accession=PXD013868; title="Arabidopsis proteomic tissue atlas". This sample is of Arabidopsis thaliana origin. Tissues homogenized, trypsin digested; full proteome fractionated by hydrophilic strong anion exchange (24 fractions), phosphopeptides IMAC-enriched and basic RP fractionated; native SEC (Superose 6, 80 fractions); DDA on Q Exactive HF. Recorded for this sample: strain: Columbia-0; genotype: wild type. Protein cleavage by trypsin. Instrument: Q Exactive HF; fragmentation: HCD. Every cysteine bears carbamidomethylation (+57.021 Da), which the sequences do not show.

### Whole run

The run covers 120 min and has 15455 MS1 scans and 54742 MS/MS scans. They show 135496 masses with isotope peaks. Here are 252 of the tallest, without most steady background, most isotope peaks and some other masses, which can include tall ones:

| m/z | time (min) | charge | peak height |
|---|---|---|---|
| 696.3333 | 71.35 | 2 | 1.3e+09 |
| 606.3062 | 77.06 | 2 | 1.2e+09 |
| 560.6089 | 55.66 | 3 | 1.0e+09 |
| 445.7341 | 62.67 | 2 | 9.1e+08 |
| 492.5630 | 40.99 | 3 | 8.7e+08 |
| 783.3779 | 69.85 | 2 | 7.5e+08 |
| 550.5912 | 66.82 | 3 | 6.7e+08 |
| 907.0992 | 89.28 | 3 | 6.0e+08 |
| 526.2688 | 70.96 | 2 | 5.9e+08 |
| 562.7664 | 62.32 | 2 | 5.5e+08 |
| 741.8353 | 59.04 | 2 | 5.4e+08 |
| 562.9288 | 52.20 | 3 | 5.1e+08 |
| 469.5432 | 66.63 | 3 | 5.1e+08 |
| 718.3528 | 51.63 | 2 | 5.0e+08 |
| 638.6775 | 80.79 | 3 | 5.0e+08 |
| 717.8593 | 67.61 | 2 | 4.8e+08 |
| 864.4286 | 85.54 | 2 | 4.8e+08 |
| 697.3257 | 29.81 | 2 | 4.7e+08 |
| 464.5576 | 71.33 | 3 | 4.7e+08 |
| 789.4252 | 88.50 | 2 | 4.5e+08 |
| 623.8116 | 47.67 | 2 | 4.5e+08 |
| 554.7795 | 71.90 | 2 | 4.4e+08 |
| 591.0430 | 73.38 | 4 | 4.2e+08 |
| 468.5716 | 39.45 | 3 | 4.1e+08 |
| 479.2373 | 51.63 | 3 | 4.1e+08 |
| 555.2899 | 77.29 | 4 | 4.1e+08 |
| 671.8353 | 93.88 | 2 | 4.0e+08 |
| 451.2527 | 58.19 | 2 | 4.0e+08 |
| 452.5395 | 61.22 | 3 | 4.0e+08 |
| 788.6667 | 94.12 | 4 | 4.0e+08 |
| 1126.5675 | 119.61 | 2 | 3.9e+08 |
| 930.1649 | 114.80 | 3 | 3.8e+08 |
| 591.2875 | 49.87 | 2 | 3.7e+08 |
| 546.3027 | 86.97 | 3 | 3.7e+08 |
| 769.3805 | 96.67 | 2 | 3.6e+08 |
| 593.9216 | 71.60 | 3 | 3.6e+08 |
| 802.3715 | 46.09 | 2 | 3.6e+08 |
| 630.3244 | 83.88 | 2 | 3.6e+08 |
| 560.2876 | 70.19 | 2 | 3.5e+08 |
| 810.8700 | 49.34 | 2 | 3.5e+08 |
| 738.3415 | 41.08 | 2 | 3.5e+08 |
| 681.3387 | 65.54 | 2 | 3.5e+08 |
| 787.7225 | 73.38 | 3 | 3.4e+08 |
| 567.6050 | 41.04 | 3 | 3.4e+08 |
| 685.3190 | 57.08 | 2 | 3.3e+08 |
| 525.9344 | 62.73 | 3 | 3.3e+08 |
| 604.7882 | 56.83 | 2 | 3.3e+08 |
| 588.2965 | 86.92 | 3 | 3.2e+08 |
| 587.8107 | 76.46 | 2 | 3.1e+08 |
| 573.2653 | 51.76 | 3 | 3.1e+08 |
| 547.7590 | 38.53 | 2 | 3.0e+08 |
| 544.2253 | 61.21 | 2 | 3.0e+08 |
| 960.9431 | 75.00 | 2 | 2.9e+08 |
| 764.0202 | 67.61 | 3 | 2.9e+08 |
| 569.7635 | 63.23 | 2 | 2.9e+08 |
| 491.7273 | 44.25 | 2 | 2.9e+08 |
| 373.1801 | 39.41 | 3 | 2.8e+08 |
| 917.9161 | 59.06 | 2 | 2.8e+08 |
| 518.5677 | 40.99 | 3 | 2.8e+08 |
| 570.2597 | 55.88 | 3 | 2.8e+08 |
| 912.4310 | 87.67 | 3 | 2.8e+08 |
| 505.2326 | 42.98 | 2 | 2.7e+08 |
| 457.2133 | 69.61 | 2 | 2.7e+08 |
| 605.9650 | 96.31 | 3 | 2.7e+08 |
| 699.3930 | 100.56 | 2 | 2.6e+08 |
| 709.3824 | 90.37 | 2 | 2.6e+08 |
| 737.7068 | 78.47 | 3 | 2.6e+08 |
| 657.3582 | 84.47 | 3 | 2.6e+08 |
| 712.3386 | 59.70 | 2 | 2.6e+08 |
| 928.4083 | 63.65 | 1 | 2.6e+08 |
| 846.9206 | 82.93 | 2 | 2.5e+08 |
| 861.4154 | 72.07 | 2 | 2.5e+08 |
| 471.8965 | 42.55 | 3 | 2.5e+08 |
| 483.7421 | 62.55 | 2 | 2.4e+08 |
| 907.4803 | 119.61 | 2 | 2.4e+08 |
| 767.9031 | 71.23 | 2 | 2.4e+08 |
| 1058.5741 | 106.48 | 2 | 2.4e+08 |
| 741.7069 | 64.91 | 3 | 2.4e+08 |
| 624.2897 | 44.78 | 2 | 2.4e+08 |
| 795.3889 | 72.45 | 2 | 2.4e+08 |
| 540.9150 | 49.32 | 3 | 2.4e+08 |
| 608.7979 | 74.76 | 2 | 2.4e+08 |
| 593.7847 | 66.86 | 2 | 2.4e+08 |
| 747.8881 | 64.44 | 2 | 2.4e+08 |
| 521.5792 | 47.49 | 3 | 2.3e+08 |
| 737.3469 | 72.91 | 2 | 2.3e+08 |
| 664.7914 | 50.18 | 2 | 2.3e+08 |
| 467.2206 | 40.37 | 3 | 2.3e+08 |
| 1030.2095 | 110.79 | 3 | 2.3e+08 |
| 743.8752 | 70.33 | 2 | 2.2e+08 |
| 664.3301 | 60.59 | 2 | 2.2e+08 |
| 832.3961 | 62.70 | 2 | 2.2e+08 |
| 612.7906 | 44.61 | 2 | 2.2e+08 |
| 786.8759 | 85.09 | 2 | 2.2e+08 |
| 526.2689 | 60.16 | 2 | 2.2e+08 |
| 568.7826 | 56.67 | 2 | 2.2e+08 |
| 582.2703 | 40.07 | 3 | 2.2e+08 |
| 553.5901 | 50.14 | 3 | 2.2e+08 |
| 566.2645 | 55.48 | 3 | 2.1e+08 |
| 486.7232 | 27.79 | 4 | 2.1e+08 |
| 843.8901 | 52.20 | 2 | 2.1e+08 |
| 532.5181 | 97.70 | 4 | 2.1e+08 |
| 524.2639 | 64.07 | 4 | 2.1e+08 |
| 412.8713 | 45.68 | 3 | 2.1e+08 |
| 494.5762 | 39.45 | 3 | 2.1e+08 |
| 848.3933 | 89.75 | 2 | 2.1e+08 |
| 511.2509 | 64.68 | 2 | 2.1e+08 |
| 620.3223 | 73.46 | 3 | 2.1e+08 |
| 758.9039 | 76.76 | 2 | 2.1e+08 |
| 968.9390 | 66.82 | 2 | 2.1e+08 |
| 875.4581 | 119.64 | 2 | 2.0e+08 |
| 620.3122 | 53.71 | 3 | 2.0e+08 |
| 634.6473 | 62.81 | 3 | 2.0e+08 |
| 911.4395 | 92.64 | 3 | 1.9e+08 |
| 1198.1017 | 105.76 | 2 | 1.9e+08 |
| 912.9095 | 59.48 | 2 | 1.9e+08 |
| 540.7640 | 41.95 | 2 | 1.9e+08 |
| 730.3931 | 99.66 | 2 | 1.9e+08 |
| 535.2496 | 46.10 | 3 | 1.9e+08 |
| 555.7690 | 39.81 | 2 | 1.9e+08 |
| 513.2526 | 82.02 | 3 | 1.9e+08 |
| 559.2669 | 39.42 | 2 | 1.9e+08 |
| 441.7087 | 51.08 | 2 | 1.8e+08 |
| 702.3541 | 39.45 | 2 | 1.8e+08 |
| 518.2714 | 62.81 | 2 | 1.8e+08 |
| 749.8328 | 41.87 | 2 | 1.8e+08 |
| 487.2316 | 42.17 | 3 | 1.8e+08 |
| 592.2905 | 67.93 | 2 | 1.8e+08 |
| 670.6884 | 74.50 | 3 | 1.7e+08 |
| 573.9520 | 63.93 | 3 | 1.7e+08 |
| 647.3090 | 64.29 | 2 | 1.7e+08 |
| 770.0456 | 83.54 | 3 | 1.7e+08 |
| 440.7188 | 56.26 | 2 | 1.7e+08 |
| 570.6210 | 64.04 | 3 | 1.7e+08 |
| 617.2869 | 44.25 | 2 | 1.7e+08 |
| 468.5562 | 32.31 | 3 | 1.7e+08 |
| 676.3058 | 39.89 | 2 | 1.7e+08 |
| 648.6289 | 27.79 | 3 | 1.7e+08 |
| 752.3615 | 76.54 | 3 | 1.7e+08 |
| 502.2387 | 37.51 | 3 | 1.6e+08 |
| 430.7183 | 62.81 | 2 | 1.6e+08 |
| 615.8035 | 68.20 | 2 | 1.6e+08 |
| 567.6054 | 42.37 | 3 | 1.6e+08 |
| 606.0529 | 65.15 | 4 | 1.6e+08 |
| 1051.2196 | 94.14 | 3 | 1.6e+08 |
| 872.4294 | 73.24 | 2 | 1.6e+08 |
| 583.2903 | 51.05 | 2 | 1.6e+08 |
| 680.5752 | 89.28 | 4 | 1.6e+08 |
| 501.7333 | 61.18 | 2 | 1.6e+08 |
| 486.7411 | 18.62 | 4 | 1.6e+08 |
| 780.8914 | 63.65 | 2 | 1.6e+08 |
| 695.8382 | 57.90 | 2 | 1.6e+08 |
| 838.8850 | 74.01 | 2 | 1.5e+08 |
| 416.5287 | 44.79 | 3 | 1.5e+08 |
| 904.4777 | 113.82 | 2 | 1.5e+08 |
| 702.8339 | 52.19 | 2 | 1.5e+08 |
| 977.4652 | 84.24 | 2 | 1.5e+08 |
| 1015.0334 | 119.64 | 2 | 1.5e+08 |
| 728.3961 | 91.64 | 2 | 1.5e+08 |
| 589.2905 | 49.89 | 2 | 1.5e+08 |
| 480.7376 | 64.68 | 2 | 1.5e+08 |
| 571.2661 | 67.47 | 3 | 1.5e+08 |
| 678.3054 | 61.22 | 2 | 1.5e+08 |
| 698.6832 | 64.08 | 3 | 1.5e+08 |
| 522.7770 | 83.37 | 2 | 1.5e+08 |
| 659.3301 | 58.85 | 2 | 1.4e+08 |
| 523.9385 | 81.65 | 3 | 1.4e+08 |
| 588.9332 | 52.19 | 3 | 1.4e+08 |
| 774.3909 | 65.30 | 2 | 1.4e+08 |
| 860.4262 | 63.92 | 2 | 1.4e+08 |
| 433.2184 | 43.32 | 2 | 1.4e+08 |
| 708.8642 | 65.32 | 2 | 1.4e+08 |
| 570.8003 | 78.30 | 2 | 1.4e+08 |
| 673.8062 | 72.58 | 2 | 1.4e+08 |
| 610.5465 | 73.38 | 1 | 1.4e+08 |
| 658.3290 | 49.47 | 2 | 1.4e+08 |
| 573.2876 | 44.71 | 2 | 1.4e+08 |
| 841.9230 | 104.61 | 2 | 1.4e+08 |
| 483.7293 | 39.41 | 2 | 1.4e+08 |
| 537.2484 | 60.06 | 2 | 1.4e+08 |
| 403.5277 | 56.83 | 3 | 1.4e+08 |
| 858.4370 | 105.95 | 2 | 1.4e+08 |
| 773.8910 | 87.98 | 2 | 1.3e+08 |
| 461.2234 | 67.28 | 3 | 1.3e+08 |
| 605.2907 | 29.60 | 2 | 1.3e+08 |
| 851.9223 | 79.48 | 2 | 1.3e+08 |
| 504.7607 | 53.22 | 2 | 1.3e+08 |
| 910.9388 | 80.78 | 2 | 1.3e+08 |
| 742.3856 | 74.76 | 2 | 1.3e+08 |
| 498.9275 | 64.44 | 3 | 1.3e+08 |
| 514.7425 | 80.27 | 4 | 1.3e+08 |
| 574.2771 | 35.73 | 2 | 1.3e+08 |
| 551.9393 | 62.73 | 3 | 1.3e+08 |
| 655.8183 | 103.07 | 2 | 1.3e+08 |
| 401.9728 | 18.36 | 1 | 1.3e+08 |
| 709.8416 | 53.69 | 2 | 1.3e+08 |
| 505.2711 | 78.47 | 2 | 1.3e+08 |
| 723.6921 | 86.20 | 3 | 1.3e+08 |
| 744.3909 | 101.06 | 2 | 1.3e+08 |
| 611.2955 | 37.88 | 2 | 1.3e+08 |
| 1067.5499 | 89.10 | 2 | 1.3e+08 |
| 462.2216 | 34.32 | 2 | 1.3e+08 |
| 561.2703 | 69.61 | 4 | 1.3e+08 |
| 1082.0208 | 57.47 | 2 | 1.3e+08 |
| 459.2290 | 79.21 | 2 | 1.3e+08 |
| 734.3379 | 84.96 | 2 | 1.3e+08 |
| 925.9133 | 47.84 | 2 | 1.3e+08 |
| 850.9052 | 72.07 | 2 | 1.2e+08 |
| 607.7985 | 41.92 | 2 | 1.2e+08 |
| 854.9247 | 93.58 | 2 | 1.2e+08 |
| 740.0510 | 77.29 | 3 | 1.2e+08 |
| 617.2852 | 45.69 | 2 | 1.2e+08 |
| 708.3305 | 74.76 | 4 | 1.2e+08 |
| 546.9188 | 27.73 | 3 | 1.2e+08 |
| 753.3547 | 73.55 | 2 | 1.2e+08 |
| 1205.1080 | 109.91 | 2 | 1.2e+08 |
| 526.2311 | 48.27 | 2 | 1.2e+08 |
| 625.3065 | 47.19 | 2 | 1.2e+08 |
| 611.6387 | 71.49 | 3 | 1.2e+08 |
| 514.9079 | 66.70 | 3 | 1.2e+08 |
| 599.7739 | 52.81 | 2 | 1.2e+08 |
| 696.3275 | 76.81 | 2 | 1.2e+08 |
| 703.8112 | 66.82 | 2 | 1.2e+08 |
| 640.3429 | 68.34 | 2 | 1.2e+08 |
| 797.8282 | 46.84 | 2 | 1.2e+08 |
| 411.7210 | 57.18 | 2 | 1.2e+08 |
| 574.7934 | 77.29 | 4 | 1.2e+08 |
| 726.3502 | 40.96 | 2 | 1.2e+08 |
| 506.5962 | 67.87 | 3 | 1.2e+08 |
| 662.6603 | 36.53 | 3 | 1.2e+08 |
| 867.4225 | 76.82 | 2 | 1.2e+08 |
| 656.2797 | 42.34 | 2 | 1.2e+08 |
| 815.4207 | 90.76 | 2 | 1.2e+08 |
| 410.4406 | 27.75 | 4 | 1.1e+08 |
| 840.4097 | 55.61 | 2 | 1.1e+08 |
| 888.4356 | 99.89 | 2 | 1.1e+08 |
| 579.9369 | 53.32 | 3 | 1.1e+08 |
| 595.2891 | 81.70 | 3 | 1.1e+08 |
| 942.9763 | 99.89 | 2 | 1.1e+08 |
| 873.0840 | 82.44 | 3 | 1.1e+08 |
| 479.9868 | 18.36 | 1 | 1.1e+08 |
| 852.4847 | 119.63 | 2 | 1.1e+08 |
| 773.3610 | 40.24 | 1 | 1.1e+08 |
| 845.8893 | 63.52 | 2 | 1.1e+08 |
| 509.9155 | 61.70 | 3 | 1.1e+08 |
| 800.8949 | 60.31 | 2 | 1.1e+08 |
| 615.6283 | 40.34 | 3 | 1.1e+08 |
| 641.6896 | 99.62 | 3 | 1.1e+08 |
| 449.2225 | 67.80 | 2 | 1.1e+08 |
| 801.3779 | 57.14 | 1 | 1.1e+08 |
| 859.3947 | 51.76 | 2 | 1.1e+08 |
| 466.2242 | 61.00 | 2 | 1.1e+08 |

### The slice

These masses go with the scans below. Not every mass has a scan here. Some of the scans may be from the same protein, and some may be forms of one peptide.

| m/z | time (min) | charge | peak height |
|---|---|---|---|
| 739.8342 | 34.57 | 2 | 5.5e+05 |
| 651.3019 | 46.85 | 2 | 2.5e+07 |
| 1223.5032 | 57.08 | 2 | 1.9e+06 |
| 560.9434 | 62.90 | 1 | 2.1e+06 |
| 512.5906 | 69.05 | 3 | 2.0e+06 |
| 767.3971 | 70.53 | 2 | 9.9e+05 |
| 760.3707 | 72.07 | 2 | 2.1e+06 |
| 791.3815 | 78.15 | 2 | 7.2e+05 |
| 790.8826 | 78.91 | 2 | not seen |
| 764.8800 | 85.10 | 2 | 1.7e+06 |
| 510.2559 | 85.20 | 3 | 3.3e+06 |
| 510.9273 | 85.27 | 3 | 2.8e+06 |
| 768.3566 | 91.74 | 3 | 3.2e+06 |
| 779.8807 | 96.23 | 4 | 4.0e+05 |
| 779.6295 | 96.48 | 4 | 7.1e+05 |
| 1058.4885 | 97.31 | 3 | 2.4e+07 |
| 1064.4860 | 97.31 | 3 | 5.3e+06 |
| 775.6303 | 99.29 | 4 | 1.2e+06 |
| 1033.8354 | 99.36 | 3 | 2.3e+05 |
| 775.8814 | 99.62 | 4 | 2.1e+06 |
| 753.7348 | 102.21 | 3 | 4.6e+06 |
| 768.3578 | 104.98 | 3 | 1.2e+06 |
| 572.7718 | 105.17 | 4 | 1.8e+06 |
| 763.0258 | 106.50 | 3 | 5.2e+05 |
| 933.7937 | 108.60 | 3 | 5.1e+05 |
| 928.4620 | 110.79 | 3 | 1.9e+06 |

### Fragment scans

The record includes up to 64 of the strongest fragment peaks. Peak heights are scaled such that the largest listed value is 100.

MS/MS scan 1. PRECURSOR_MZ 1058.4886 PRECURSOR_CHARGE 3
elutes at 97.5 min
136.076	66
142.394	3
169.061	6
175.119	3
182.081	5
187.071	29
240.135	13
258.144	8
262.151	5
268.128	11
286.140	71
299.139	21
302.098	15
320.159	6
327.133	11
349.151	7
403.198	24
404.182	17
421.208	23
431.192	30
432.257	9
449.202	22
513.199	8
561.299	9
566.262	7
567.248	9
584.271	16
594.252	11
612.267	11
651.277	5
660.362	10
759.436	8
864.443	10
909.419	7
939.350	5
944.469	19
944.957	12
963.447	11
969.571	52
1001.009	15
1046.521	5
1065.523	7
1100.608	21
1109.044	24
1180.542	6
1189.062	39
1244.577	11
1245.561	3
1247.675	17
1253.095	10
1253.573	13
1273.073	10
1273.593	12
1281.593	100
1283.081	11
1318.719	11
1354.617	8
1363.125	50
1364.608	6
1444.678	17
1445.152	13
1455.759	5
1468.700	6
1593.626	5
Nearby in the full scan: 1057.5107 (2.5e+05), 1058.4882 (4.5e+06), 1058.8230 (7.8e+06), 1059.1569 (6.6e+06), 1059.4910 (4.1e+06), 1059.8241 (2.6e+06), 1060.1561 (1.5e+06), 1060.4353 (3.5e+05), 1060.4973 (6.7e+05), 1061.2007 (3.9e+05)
Peak labels: 1281.593 (y23++); 286.140 (b3); 136.076 (imm Y); 969.571 (y9); 1363.125 (y24++); 1189.062 (y21++); 431.192 (b4-H2O); 187.071 (b2); 1109.044 (y20++); 421.208 (a4); 449.202 (b4); 1100.608 (y10); 299.139 (internal YY-CO); 944.469 (y17++); 1247.675 (y11); 1444.678 (y25++); 584.271 (a5); 1001.009 (y18++); 327.133 (internal YY); 963.447 (y25+++); 594.252 (b5-H2O); 1318.719 (y12); 1244.577 (y22-NH3++); 268.128 (b3-H2O); 612.267 (b5); 660.362 (y6); 1253.095 (y22++); 1273.073 (y23-NH3++); 864.443 (y16++); 561.299 (y5); 432.257 (y4); 759.436 (y7); 1354.617 (y24-NH3++); 258.144 (a3); 349.151 (internal YGQ); 1065.523 (y19++); 320.159 (internal GVY); 1180.542 (y21-NH3++); 169.061 (b2-H2O); 939.350 (b8-H2O); 262.151 (y2); 1455.759 (y13); 651.277 (b6-H2O); 175.119 (y1)
Putative peptide: EGVYYGQCSEICGTNHAFMPIVVEAVSR
Match probability: 99%

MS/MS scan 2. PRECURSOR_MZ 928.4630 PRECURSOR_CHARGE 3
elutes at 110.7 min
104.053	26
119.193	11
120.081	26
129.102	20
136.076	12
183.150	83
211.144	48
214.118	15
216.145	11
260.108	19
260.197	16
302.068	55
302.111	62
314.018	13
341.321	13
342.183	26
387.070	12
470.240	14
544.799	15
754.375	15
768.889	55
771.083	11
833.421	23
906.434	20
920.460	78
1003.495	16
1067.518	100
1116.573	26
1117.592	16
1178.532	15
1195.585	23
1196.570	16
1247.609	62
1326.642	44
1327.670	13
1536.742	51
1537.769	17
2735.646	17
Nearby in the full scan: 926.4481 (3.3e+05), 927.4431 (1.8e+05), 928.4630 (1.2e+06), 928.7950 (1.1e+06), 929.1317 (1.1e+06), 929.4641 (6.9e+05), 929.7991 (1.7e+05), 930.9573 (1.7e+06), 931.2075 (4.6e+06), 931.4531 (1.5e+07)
Peak labels: 1067.518 (y9); 183.150 (internal PI-CO); 920.460 (y8); 1247.609 (b11); 768.889 (y13++); 1536.742 (y13); 211.144 (internal PI); 1326.642 (y11); 1116.573 (b10); 342.183 (internal PIM); 104.053 (imm M); 120.081 (imm F); 833.421 (y7); 1195.585 (y10); 129.102 (y1-H2O); 906.434 (b8); 260.108 (internal MQ); 260.197 (y2); 1003.495 (b9); 470.240 (internal PIMQ)
Putative peptide: IMKEEAFGPIMPIMQFSTDEEVIK
Match probability: 90%

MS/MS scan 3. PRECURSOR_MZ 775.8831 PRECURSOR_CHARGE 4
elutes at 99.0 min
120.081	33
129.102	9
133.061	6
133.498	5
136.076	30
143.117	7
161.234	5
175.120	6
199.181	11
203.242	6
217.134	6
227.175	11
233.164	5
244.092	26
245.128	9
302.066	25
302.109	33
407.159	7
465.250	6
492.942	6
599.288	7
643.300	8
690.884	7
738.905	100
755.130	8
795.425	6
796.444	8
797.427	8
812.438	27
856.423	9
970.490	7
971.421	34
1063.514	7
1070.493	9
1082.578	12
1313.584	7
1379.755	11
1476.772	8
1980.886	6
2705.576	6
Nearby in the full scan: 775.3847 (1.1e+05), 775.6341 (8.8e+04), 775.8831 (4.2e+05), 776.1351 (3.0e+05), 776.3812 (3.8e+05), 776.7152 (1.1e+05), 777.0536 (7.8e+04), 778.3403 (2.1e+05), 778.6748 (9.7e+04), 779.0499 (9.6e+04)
Peak labels: 738.905 (y13++); 971.421 (b10); 120.081 (imm F); 136.076 (imm Y); 812.438 (y14++); 244.092 (internal DQ); 1082.578 (y9); 227.175 (internal LI); 1379.755 (y12); 199.181 (internal LI-CO); 1070.493 (b11); 856.423 (y7); 129.102 (y1-H2O); 245.128 (internal FP); 643.300 (y5); 599.288 (b6); 1313.584 (b13); 407.159 (internal DQY); 492.942 (y13+++); 217.134 (internal FP-CO)
Putative peptide: GSFGHLGEDAVDQYFPPTVLINVNHNMK picked at isotope +1
Match probability: 90%

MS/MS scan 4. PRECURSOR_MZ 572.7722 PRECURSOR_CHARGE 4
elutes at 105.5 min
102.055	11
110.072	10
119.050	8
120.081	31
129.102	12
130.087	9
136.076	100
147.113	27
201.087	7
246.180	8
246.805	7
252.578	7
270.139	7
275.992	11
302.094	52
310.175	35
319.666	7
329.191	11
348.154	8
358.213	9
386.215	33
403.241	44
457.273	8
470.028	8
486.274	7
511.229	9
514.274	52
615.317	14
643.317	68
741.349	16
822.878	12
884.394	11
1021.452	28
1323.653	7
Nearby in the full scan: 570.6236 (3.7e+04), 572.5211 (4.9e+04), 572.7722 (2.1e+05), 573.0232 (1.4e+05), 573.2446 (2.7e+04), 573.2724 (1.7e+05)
Peak labels: 136.076 (imm Y); 643.317 (b6); 514.274 (b5); 386.215 (b4); 120.081 (imm F); 1021.452 (y8); 147.113 (y1); 741.349 (y12++); 615.317 (a6); 822.878 (y13++); 129.102 (y1-H2O); 102.055 (imm E); 884.394 (y7); 329.191 (b3); 110.072 (imm H); 130.087 (y1-NH3); 511.229 (y8++); 348.154 (internal AEF); 246.180 (y2); 201.087 (internal AE); 486.274 (a5)
Putative peptide: RATGQEYAEFLHEFMCAVK picked at isotope +1
Match probability: 99%

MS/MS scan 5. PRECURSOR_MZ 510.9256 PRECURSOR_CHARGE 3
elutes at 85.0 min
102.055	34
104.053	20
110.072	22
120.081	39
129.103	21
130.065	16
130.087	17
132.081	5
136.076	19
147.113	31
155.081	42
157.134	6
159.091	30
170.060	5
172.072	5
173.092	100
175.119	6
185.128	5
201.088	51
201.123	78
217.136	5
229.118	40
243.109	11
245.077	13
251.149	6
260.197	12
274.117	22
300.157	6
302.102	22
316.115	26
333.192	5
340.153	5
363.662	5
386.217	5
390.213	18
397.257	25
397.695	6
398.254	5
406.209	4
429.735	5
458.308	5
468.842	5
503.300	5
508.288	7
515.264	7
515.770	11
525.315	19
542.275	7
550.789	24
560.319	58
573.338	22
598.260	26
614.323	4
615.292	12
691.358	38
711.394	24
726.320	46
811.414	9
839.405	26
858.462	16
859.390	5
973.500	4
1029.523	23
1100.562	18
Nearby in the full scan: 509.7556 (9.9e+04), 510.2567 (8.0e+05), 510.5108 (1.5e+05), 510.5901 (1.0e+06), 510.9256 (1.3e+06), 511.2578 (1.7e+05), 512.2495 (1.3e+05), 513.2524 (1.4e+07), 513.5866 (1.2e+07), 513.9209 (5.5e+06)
Peak labels: 173.092 (a2); 201.123 (internal DL-CO); 201.088 (b2); 229.118 (internal DL); 120.081 (imm F); 102.055 (imm E); 147.113 (y1); 159.091 (imm W); 316.115 (b3); 397.257 (y3); 550.789 (y9++); 711.394 (y5); 1029.523 (y8); 110.072 (imm H); 129.103 (y1-H2O); 525.315 (y4); 1100.562 (y9); 130.087 (y1-NH3); 858.462 (y6); 245.077 (internal ED); 260.197 (y2); 243.109 (internal AGN); 515.770 (y8++ isotope); 542.275 (y9-NH3++); 508.288 (y4-NH3); 515.264 (y8++); 300.157 (internal DLA); 251.149 (internal HL); 157.134 (internal LA-CO); 172.072 (internal GN); 185.128 (internal LA); 429.735 (y6++)
Putative peptide: AEDLAGNFWQHLK picked at isotope +2
Match probability: 99%

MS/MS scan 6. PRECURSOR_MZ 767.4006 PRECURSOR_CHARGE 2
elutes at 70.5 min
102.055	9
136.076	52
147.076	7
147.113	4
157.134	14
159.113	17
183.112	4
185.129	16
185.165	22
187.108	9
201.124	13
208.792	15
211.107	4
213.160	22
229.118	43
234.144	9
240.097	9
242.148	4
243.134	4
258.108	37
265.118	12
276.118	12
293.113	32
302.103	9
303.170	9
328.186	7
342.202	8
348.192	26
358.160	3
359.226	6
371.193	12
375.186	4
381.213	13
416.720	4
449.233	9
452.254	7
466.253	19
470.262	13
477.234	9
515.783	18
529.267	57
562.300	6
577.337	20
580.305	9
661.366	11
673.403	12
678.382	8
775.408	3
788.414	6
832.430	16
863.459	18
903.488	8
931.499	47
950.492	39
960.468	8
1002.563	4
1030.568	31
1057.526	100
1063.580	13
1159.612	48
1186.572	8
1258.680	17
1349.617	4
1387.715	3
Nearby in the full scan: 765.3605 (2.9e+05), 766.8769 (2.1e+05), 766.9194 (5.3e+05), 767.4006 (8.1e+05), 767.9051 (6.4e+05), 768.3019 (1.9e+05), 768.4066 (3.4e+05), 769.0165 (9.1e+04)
Peak labels: 136.076 (imm Y); 1159.612 (b10); 931.499 (b8); 258.108 (y3-H2O); 1030.568 (b9); 466.253 (b8++); 515.783 (b9++); 1258.680 (b11); 832.430 (b7); 276.118 (y3); 661.366 (b5); 102.055 (imm E); 580.305 (b10++); 342.202 (internal EIV); 147.076 (y2); 328.186 (internal VVE); 562.300 (b4); 416.720 (b7++); 375.186 (y4); 1387.715 (b12); 775.408 (b6); 358.160 (internal EVE)
Putative peptide: RYEIVNGVVEVEGA
Match probability: 99%

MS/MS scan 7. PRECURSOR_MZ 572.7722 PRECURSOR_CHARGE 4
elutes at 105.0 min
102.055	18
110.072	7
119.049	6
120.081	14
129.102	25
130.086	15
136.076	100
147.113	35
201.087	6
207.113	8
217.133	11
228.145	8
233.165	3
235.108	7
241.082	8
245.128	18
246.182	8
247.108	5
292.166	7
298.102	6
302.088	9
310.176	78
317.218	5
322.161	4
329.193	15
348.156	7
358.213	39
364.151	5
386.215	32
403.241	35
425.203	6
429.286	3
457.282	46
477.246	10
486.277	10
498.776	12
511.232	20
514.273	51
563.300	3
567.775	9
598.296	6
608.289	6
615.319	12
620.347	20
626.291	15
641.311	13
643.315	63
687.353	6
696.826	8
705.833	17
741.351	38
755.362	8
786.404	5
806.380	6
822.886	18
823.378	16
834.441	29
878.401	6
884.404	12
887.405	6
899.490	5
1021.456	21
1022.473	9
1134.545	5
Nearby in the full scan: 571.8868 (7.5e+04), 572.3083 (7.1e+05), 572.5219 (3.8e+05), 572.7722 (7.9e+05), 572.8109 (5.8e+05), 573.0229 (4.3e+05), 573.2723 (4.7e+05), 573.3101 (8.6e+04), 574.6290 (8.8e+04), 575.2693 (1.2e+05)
Peak labels: 136.076 (imm Y); 643.315 (b6); 514.273 (b5); 741.351 (y12++); 147.113 (y1); 386.215 (b4); 129.102 (y1-H2O); 1021.456 (y8); 511.232 (y8++); 822.886 (y13++); 102.055 (imm E); 705.833 (y11++); 626.291 (b6-NH3); 130.086 (y1-NH3); 329.193 (b3); 120.081 (imm F); 641.311 (y10++); 615.319 (a6); 884.404 (y7); 486.277 (a5); 477.246 (y4); 567.775 (y9++); 228.145 (b2); 755.362 (y6); 696.826 (y11-H2O++); 207.113 (internal YA-CO); 246.182 (y2); 348.156 (internal AEF); 110.072 (imm H); 235.108 (internal YA); 201.087 (internal AE); 806.380 (b7); 878.401 (y14-H2O++); 608.289 (y5); 887.405 (y14++); 1134.545 (y9); 317.218 (y3); 364.151 (internal EYA); 322.161 (b6++)
Putative peptide: RATGQEYAEFLHEFMCAVK picked at isotope +1
Match probability: 99%

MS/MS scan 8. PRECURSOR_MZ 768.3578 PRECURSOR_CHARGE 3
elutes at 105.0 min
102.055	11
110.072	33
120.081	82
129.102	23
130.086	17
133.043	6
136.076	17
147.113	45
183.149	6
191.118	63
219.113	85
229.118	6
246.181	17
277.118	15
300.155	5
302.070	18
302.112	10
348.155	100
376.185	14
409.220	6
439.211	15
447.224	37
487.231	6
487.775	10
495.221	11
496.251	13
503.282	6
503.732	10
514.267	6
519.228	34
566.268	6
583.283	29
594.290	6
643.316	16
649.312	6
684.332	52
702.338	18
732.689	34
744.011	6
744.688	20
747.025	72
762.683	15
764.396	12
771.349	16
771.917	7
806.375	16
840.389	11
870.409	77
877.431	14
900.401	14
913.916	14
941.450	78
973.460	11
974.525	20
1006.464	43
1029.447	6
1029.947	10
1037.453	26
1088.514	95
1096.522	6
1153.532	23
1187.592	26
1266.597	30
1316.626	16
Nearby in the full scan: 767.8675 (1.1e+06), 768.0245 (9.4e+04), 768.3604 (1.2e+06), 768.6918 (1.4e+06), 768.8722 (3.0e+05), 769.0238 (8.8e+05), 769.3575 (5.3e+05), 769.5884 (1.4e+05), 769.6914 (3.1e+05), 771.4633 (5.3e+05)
Peak labels: 348.155 (internal AEF); 120.081 (imm F); 747.025 (precursor-CH4SO+++); 147.113 (y1); 1006.464 (b9); 519.228 (y8++); 110.072 (imm H); 1266.597 (b11); 1037.453 (y8); 129.102 (y1-H2O); 1153.532 (b10); 702.338 (b12++); 246.181 (y2); 136.076 (imm Y); 130.086 (y1-NH3); 806.375 (b7); 771.349 (y6); 643.316 (b6); 762.683 (precursor-NH3+++); 439.211 (b8++); 877.431 (b8); 900.401 (y7); 913.916 (b15++); 840.389 (b14++); 973.460 (y8-CH4SO); 102.055 (imm E); 495.221 (b9-NH3++); 1029.947 (y17-NH3++); 503.732 (b9++); 514.267 (b5); 1029.447 (b17++); 133.043 (imm C(cam)); 487.231 (y8-CH4SO++); 649.312 (y10++)
Putative peptide: RATGQEYAEFLHEFM(ox)CAVK
Match probability: 99%

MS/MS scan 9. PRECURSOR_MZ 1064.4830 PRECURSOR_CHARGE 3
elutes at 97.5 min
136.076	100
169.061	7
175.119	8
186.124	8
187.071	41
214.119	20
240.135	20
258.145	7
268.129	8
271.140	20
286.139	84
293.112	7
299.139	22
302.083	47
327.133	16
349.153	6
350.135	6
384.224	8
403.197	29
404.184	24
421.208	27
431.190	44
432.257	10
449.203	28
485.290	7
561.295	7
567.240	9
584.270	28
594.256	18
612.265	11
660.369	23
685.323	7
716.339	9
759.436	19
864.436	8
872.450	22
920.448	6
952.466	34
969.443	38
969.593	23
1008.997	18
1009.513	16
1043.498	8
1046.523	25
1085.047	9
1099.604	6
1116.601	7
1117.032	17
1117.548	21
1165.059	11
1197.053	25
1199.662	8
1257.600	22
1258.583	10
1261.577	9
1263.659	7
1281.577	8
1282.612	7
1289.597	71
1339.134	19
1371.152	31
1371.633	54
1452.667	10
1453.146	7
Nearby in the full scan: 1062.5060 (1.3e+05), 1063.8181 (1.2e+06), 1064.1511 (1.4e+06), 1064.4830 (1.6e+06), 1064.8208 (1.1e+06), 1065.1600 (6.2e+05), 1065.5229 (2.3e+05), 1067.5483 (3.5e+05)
Peak labels: 136.076 (imm Y); 286.139 (b3); 1371.633 (y24++); 431.190 (b4-H2O); 187.071 (b2); 952.466 (y17++); 584.270 (a5); 449.203 (b4); 421.208 (a4); 1197.053 (y21++); 660.369 (y6); 299.139 (internal YY-CO); 872.450 (y16++); 759.436 (y7); 1008.997 (y18++); 594.256 (b5-H2O); 1117.032 (y20++); 327.133 (internal YY); 612.265 (b5); 1165.059 (y21-CH4SO++); 432.257 (y4); 1261.577 (y22++); 1085.047 (y20-CH4SO++); 175.119 (y1); 1281.577 (y23-NH3++); 268.129 (b3-H2O); 561.295 (y5); 485.290 (y9++); 1116.601 (y10); 1263.659 (y11); 1453.146 (y25++); 258.145 (a3); 169.061 (b2-H2O); 350.135 (internal YGQ(deam))
Putative peptide: EGVYYGQ(deam)CSEICGTNHAFM(ox)PIVVEAVSR picked at isotope +1
Match probability: 45%
Not ruled out: EGVYYGQCSEICGTNHAFM(ox)PIVVEAVSR picked at isotope +2 (confidence 40%)

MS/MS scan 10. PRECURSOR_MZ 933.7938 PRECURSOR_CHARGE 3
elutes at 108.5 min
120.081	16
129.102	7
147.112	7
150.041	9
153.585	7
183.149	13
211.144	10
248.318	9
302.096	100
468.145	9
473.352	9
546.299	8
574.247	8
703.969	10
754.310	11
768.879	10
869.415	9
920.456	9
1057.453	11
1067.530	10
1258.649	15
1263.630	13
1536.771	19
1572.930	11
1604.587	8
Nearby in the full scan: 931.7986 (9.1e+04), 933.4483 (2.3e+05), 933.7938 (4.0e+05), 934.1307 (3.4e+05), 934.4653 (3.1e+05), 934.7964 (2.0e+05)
Peak labels: 1536.771 (y13); 120.081 (imm F); 1263.630 (b11); 1067.530 (y9); 768.879 (y13++); 920.456 (y8); 147.112 (y1); 129.102 (y1-H2O)
Putative peptide: IM(ox)KEEAFGPIMPIMQFSTDEEVIK
Match probability: 30%
Not ruled out: IMKEEAFGPIM(ox)PIMQFSTDEEVIK (confidence 30%)

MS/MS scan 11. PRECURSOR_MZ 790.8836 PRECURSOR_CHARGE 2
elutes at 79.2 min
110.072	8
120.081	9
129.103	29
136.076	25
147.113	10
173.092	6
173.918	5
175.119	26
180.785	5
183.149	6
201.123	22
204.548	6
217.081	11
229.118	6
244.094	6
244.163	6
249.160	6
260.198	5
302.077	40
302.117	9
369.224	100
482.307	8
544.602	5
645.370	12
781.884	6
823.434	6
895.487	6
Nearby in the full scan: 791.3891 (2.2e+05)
Peak labels: 369.224 (y3); 175.119 (y1); 136.076 (imm Y); 645.370 (y5); 217.081 (b2); 120.081 (imm F); 482.307 (y4); 781.884 (precursor-H2O++); 244.094 (internal EN)
Putative peptide: DTEENSFIYIPPR
Match probability: 90%

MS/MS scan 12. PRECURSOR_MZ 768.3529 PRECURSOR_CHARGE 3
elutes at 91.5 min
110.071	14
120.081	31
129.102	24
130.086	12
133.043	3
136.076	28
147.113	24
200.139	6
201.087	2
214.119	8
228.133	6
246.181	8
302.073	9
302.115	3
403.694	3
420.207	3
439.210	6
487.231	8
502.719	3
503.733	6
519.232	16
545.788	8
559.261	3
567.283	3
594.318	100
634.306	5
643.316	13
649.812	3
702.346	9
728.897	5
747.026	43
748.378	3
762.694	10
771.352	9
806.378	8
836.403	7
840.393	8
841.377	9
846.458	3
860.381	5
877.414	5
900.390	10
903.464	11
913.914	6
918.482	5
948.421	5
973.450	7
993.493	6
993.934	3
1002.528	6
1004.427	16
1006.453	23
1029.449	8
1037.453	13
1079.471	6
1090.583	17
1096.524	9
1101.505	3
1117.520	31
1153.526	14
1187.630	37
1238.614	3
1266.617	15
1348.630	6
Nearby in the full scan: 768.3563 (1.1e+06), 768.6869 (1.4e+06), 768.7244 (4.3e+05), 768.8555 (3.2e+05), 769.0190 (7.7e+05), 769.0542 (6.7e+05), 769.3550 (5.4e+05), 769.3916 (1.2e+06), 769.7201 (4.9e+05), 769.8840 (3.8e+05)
Same precursor as scan 8, but 13 min earlier. The peaks in common include scan 8's b15++, b17++, y1, y2, y6, y7, y8 and y8++.
Peak labels: 747.026 (precursor-CH4SO+++); 120.081 (imm F); 136.076 (imm Y); 129.102 (y1-H2O); 147.113 (y1); 1006.453 (b9); 519.232 (y8++); 1266.617 (b11); 1153.526 (b10); 110.071 (imm H); 1037.453 (y8); 643.316 (b6); 130.086 (y1-NH3); 762.694 (precursor-NH3+++); 900.390 (y7); 702.346 (b12++); 771.352 (y6); 246.181 (y2); 840.393 (b14++); 1029.449 (b17++); 487.231 (y8-CH4SO++); 806.378 (b7); 973.450 (y8-CH4SO); 913.914 (b15++); 503.733 (b9++); 439.210 (b8++); 860.381 (b8-NH3); 877.414 (b8); 1238.614 (a11); 403.694 (b7++); 993.934 (b16++); 133.043 (imm C(cam)); 201.087 (internal AE)
Putative peptide: RATGQEYAEFLHEFM(ox)CAVK
Match probability: 90%

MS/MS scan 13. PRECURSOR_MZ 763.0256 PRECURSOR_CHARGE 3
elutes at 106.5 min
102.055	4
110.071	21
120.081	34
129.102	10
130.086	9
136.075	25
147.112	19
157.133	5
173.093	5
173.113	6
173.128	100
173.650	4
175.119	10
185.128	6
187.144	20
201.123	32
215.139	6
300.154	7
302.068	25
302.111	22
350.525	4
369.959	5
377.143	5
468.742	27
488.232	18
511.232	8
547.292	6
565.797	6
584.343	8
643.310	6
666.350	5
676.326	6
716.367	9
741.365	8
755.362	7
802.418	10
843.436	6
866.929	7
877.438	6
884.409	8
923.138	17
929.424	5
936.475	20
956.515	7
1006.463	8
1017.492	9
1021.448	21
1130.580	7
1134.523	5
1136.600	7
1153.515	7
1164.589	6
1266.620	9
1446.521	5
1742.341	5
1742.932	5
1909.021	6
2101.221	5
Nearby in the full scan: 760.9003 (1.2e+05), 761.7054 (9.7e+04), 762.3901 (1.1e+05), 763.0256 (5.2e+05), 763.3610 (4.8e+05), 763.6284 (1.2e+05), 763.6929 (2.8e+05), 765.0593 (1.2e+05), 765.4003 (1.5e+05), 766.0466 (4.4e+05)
Relative to scan 12, the neutral mass is about 15.98 Da lighter. Shared peaks include scan 12's b6, b9, b10, b11 and y1. Moved by the same mass, divided by the ion's charge: scan 12's y6 to 755.362, y7 to 884.409, y8 to 1021.448, y8++ to 511.232.
Peak labels: 120.081 (imm F); 136.075 (imm Y); 1021.448 (y8); 110.071 (imm H); 147.112 (y1); 129.102 (y1-H2O); 1266.620 (b11); 130.086 (y1-NH3); 1006.463 (b9); 884.409 (y7); 511.232 (y8++); 1153.515 (b10); 755.362 (y6); 643.310 (b6); 1134.523 (y9); 102.055 (imm E)
Putative peptide: RATGQEYAEFLHEFMCAVK
Match probability: 90%

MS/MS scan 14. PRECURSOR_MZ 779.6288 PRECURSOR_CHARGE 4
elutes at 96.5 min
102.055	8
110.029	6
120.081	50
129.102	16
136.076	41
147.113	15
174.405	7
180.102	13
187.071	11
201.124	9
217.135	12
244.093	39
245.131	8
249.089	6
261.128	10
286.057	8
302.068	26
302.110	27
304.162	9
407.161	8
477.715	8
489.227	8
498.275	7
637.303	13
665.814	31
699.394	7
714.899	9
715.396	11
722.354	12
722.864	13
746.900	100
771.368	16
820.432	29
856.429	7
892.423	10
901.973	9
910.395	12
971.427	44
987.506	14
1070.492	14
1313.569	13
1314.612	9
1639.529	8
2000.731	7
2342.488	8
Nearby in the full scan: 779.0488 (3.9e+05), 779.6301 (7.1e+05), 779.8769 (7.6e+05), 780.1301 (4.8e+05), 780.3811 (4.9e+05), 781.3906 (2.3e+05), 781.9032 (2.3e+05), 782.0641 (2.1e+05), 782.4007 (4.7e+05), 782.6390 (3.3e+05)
Peak labels: 746.900 (y13++); 120.081 (imm F); 971.427 (b10); 136.076 (imm Y); 244.093 (internal DQ); 820.432 (y14++); 129.102 (y1-H2O); 147.113 (y1); 1070.492 (b11); 1313.569 (b13); 217.135 (internal FP-CO); 187.071 (internal GE); 715.396 (y13-CH4SO++ isotope); 901.973 (y15++); 201.124 (internal TV); 714.899 (y13-CH4SO++); 102.055 (imm E); 245.131 (internal FP); 498.275 (y13+++)
Putative peptide: GSFGHLGEDAVDQYFPPTVLINVNHNM(ox)K
Match probability: 60%

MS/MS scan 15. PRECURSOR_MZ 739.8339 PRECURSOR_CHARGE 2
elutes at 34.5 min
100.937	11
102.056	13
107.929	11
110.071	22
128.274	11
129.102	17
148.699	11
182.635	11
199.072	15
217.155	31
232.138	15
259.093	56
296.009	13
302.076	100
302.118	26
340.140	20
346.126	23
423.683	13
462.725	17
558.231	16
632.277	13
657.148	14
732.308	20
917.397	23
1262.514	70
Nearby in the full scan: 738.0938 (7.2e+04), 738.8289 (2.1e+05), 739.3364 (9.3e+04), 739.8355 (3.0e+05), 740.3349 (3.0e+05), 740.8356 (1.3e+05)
Peak labels: 1262.514 (b13); 217.155 (y2); 346.126 (internal SEE); 917.397 (b10); 732.308 (b7); 558.231 (b12-H2O++); 423.683 (b9++); 102.056 (imm E)
Putative peptide: KQDSDASGGASEEVV
Match probability: 90%

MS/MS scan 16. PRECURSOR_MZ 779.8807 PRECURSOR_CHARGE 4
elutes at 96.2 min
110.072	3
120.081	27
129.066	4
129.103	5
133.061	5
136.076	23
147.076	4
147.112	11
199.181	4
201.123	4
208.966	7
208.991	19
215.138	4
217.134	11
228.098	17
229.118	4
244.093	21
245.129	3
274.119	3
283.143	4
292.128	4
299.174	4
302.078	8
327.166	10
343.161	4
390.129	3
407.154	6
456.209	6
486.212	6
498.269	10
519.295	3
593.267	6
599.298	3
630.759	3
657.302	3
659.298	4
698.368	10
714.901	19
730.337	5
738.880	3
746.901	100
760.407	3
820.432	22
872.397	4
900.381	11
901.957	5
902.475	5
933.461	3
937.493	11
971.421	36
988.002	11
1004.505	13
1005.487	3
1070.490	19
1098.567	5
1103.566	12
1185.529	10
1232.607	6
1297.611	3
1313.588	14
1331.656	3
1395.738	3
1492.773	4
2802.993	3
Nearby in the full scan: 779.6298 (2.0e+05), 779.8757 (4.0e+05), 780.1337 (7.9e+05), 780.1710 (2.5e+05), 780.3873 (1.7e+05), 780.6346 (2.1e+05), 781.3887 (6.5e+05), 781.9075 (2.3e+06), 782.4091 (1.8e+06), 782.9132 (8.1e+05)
Peak labels: 746.901 (y13++); 971.421 (b10); 120.081 (imm F); 136.076 (imm Y); 820.432 (y14++); 244.093 (internal DQ); 1070.490 (b11); 714.901 (y13-CH4SO++); 1313.588 (b13); 147.112 (y1); 217.134 (internal FP-CO); 900.381 (b9); 498.269 (y13+++); 698.368 (y12++); 1185.529 (b12); 407.154 (internal DQY); 486.212 (b5); 593.267 (b12++); 129.103 (y1-H2O); 901.957 (y15++); 1098.567 (y9); 292.128 (b3); 872.397 (y7); 201.123 (internal TV); 1492.773 (y13); 343.161 (internal VDQ); 659.298 (y5); 657.302 (b13++); 245.129 (internal FP); 1395.738 (y12); 110.072 (imm H); 274.119 (b3-H2O); 599.298 (b6)
Putative peptide: GSFGHLGEDAVDQYFPPTVLINVNHNM(ox)K picked at isotope +1
Match probability: 98%

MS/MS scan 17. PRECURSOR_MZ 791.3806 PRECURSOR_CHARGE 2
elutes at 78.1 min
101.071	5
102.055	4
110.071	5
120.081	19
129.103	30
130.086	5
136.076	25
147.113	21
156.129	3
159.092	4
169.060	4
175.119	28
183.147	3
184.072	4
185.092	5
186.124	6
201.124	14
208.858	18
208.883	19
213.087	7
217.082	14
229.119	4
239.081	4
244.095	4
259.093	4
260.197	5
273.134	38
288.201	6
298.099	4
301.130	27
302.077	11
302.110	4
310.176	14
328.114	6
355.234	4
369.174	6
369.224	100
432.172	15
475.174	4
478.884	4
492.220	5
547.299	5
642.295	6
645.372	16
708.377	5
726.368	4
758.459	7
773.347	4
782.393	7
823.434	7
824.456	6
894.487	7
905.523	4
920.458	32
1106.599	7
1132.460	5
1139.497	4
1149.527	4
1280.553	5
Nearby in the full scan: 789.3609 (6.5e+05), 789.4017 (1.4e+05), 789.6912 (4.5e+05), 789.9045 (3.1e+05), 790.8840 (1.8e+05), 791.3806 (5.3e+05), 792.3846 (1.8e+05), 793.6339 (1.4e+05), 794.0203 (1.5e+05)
Peak labels: 369.224 (y3); 175.119 (y1); 136.076 (imm Y); 120.081 (imm F); 645.372 (y5); 217.082 (b2); 758.459 (y6); 1106.599 (y9); 328.114 (b3-H2O); 102.055 (imm E); 905.523 (y7)
Putative peptide: DTEENSFIYIPPR picked at isotope +1
Match probability: 98%

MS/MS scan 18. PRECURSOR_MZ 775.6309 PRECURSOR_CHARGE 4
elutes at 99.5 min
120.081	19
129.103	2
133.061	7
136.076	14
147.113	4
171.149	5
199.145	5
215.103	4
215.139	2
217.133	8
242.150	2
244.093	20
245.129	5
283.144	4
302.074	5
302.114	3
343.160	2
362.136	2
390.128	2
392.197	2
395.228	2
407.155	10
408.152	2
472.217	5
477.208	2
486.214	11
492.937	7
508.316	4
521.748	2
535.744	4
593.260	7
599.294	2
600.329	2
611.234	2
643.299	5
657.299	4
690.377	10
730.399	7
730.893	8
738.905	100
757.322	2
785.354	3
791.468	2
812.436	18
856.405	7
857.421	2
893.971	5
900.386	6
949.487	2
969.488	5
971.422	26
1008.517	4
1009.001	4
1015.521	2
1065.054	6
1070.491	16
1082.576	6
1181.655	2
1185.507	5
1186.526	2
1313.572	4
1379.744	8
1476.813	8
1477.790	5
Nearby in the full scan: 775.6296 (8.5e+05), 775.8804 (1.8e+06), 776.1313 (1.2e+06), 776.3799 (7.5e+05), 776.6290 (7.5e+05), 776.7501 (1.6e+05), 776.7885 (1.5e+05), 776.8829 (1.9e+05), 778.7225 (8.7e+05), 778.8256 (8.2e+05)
Peak labels: 738.905 (y13++); 971.422 (b10); 244.093 (internal DQ); 120.081 (imm F); 812.436 (y14++); 1070.491 (b11); 136.076 (imm Y); 486.214 (b5); 407.155 (internal DQY); 690.377 (y12++); 1379.744 (y12); 1476.813 (y13); 217.133 (internal FP-CO); 492.937 (y13+++); 730.399 (y13-NH3++); 593.260 (b12++); 856.405 (y7); 900.386 (b9); 1065.054 (y18++); 1082.576 (y9); 1185.507 (b12); 245.129 (internal FP); 969.488 (y8); 643.299 (y5); 893.971 (y15++); 508.316 (internal PPTVL); 657.299 (b13++); 215.103 (y5+++); 147.113 (y1); 1313.572 (b13); 535.744 (b11++); 785.354 (b8); 129.103 (y1-H2O); 395.228 (internal PPTV); 477.208 (b10-H2O++); 392.197 (y3); 599.294 (b6); 343.160 (internal VDQ); 1015.521 (y17++); 949.487 (y16-NH3++); 1181.655 (y10)
Putative peptide: GSFGHLGEDAVDQYFPPTVLINVNHNMK
Match probability: 99%

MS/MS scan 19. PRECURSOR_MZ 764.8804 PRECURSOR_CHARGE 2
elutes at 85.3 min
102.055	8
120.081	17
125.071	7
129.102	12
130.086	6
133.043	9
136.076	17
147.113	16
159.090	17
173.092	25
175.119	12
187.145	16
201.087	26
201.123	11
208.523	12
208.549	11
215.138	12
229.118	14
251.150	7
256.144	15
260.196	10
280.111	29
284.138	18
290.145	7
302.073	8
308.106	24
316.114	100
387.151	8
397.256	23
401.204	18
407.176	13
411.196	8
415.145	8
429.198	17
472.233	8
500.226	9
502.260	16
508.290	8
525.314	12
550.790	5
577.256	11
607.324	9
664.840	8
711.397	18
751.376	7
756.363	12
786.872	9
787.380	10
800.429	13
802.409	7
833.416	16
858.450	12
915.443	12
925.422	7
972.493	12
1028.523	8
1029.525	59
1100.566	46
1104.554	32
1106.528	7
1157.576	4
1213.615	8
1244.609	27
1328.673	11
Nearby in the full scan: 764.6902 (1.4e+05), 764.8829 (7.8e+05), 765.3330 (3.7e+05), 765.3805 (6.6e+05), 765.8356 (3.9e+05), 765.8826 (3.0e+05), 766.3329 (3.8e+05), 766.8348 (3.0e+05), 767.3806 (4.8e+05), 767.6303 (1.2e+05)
Peak labels: 316.114 (b3); 1029.525 (y8); 1100.566 (y9); 201.087 (b2); 173.092 (a2); 397.256 (y3); 711.397 (y5); 401.204 (a4); 429.198 (b4); 159.090 (imm W); 120.081 (imm F); 147.113 (y1); 229.118 (internal DL); 756.363 (precursor-NH3++); 525.314 (y4); 972.493 (y7); 129.102 (y1-H2O); 858.450 (y6); 201.123 (internal DL-CO); 1328.673 (y11); 260.196 (y2); 500.226 (b5); 607.324 (y10++); 664.840 (y11++); 508.290 (y4-NH3); 102.055 (imm E); 251.150 (internal HL); 130.086 (y1-NH3); 550.790 (y9++)
Putative peptide: AEDLAGNFWQHLK
Match probability: 99%

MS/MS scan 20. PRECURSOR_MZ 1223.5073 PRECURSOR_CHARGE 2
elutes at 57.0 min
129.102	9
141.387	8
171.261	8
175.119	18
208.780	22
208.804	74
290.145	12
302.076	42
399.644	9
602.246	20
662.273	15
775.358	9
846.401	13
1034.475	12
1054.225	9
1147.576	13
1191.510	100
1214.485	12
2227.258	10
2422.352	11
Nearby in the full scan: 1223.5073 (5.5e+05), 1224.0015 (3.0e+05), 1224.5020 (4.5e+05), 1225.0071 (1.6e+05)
Peak labels: 1191.510 (precursor-CH4SO++); 602.246 (b5); 175.119 (y1); 662.273 (y5); 846.401 (y7); 290.145 (y2); 1034.475 (y9); 1214.485 (precursor-H2O++); 775.358 (y6)
Putative peptide: (ac)-SNDKDSM(ox)NM(ox)SDLSTALNEEDR
Match probability: 90%

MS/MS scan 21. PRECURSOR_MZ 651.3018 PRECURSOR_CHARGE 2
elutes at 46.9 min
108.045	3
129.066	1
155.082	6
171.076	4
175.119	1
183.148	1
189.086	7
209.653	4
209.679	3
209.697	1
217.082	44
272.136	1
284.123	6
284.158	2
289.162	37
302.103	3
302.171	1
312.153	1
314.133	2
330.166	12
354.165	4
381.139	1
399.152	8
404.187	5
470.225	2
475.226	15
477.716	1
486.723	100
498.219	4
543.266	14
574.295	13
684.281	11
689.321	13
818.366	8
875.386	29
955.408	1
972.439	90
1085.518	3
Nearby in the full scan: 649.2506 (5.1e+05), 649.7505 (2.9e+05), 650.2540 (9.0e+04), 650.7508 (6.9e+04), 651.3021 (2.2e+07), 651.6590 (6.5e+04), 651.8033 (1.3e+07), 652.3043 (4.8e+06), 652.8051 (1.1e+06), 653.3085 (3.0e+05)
Peak labels: 486.723 (y9++); 972.439 (y9); 217.082 (b2); 289.162 (y2); 875.386 (y8); 475.226 (y4); 543.266 (y10++); 574.295 (y5); 689.321 (y6); 330.166 (b3); 399.152 (internal PGED); 818.366 (y7); 189.086 (a2); 284.123 (internal PGE); 155.082 (internal PG); 404.187 (y3); 498.219 (internal PGEDV); 1085.518 (y10); 477.716 (y9-H2O++); 955.408 (y9-NH3); 175.119 (y1); 302.171 (a3); 312.153 (b3-H2O); 272.136 (y2-NH3)
Putative peptide: TDLPGEDVADNR
Match probability: 99%

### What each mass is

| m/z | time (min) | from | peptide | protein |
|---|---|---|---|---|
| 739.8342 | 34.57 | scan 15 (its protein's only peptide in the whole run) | KQDSDASGGASEEVV | ERF069 (rests on one peptide) |
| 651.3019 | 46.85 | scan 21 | TDLPGEDVADNR | NADP-ME2 |
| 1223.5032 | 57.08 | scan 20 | (ac)-SNDKDSM(ox)NM(ox)SDLSTALNEEDR | NAP1;2 |
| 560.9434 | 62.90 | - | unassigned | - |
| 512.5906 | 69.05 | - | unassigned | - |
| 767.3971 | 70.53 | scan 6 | RYEIVNGVVEVEGA | NAP1;2 |
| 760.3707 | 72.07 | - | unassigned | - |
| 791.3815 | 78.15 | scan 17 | DTEENSFIYIPPR picked at isotope +1 | ALDH22A1 |
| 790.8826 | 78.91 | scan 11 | DTEENSFIYIPPR | ALDH22A1 |
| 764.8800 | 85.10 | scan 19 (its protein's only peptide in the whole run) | AEDLAGNFWQHLK | FIP1 (rests on one peptide) |
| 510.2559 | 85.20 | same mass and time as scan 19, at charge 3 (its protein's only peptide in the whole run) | AEDLAGNFWQHLK | FIP1 (rests on one peptide) |
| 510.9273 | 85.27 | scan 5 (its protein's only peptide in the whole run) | AEDLAGNFWQHLK picked at isotope +2 | FIP1 (rests on one peptide) |
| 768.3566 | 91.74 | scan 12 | RATGQEYAEFLHEFM(ox)CAVK | NADP-ME2 |
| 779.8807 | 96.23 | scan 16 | GSFGHLGEDAVDQYFPPTVLINVNHNM(ox)K picked at isotope +1 | ALDH22A1 |
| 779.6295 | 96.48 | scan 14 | GSFGHLGEDAVDQYFPPTVLINVNHNM(ox)K (uncertain) | ALDH22A1, if the peptide is right |
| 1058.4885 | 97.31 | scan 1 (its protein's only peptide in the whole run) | EGVYYGQCSEICGTNHAFMPIVVEAVSR | COX2 (rests on one peptide) |
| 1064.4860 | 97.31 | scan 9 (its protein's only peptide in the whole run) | EGVYYGQ(deam)CSEICGTNHAFM(ox)PIVVEAVSR picked at isotope +1 (uncertain) | COX2 (rests on one peptide) |
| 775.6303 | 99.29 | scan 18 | GSFGHLGEDAVDQYFPPTVLINVNHNMK | ALDH22A1 |
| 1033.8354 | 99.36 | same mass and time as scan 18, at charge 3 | GSFGHLGEDAVDQYFPPTVLINVNHNMK | ALDH22A1 |
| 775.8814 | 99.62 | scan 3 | GSFGHLGEDAVDQYFPPTVLINVNHNMK picked at isotope +1 | ALDH22A1 |
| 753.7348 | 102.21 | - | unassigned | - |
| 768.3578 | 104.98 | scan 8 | RATGQEYAEFLHEFM(ox)CAVK | NADP-ME2 |
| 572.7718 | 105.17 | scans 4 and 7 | RATGQEYAEFLHEFMCAVK picked at isotope +1 | NADP-ME2 |
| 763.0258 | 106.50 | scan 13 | RATGQEYAEFLHEFMCAVK | NADP-ME2 |
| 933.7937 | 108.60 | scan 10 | IM(ox)KEEAFGPIMPIMQFSTDEEVIK (only a guess) | ALDH22A1, if the peptide is right |
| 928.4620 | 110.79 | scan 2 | IMKEEAFGPIMPIMQFSTDEEVIK | ALDH22A1 |

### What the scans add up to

- Scans 2, 3, 11, 16, 17 and 18: 3 peptides of Aldehyde dehydrogenase 22A1 (ALDH22A1, Q0WSF1). These scans cover residues 44-56 and 401-452 of its 596 residues. Scans 10 and 14 may belong here too.
- Scans 4, 7, 8, 12, 13 and 21: 2 peptides of NADP-dependent malic enzyme 2 (NADP-ME2, Q9LYG3). These scans cover residues 6-17 and 249-267 of its 588 residues.
- Scans 6 and 20: 2 peptides of Nucleosome assembly protein 1;2 (NAP1;2, Q9ZUP3). These scans cover residues 2-22 and 94-107 of its 379 residues.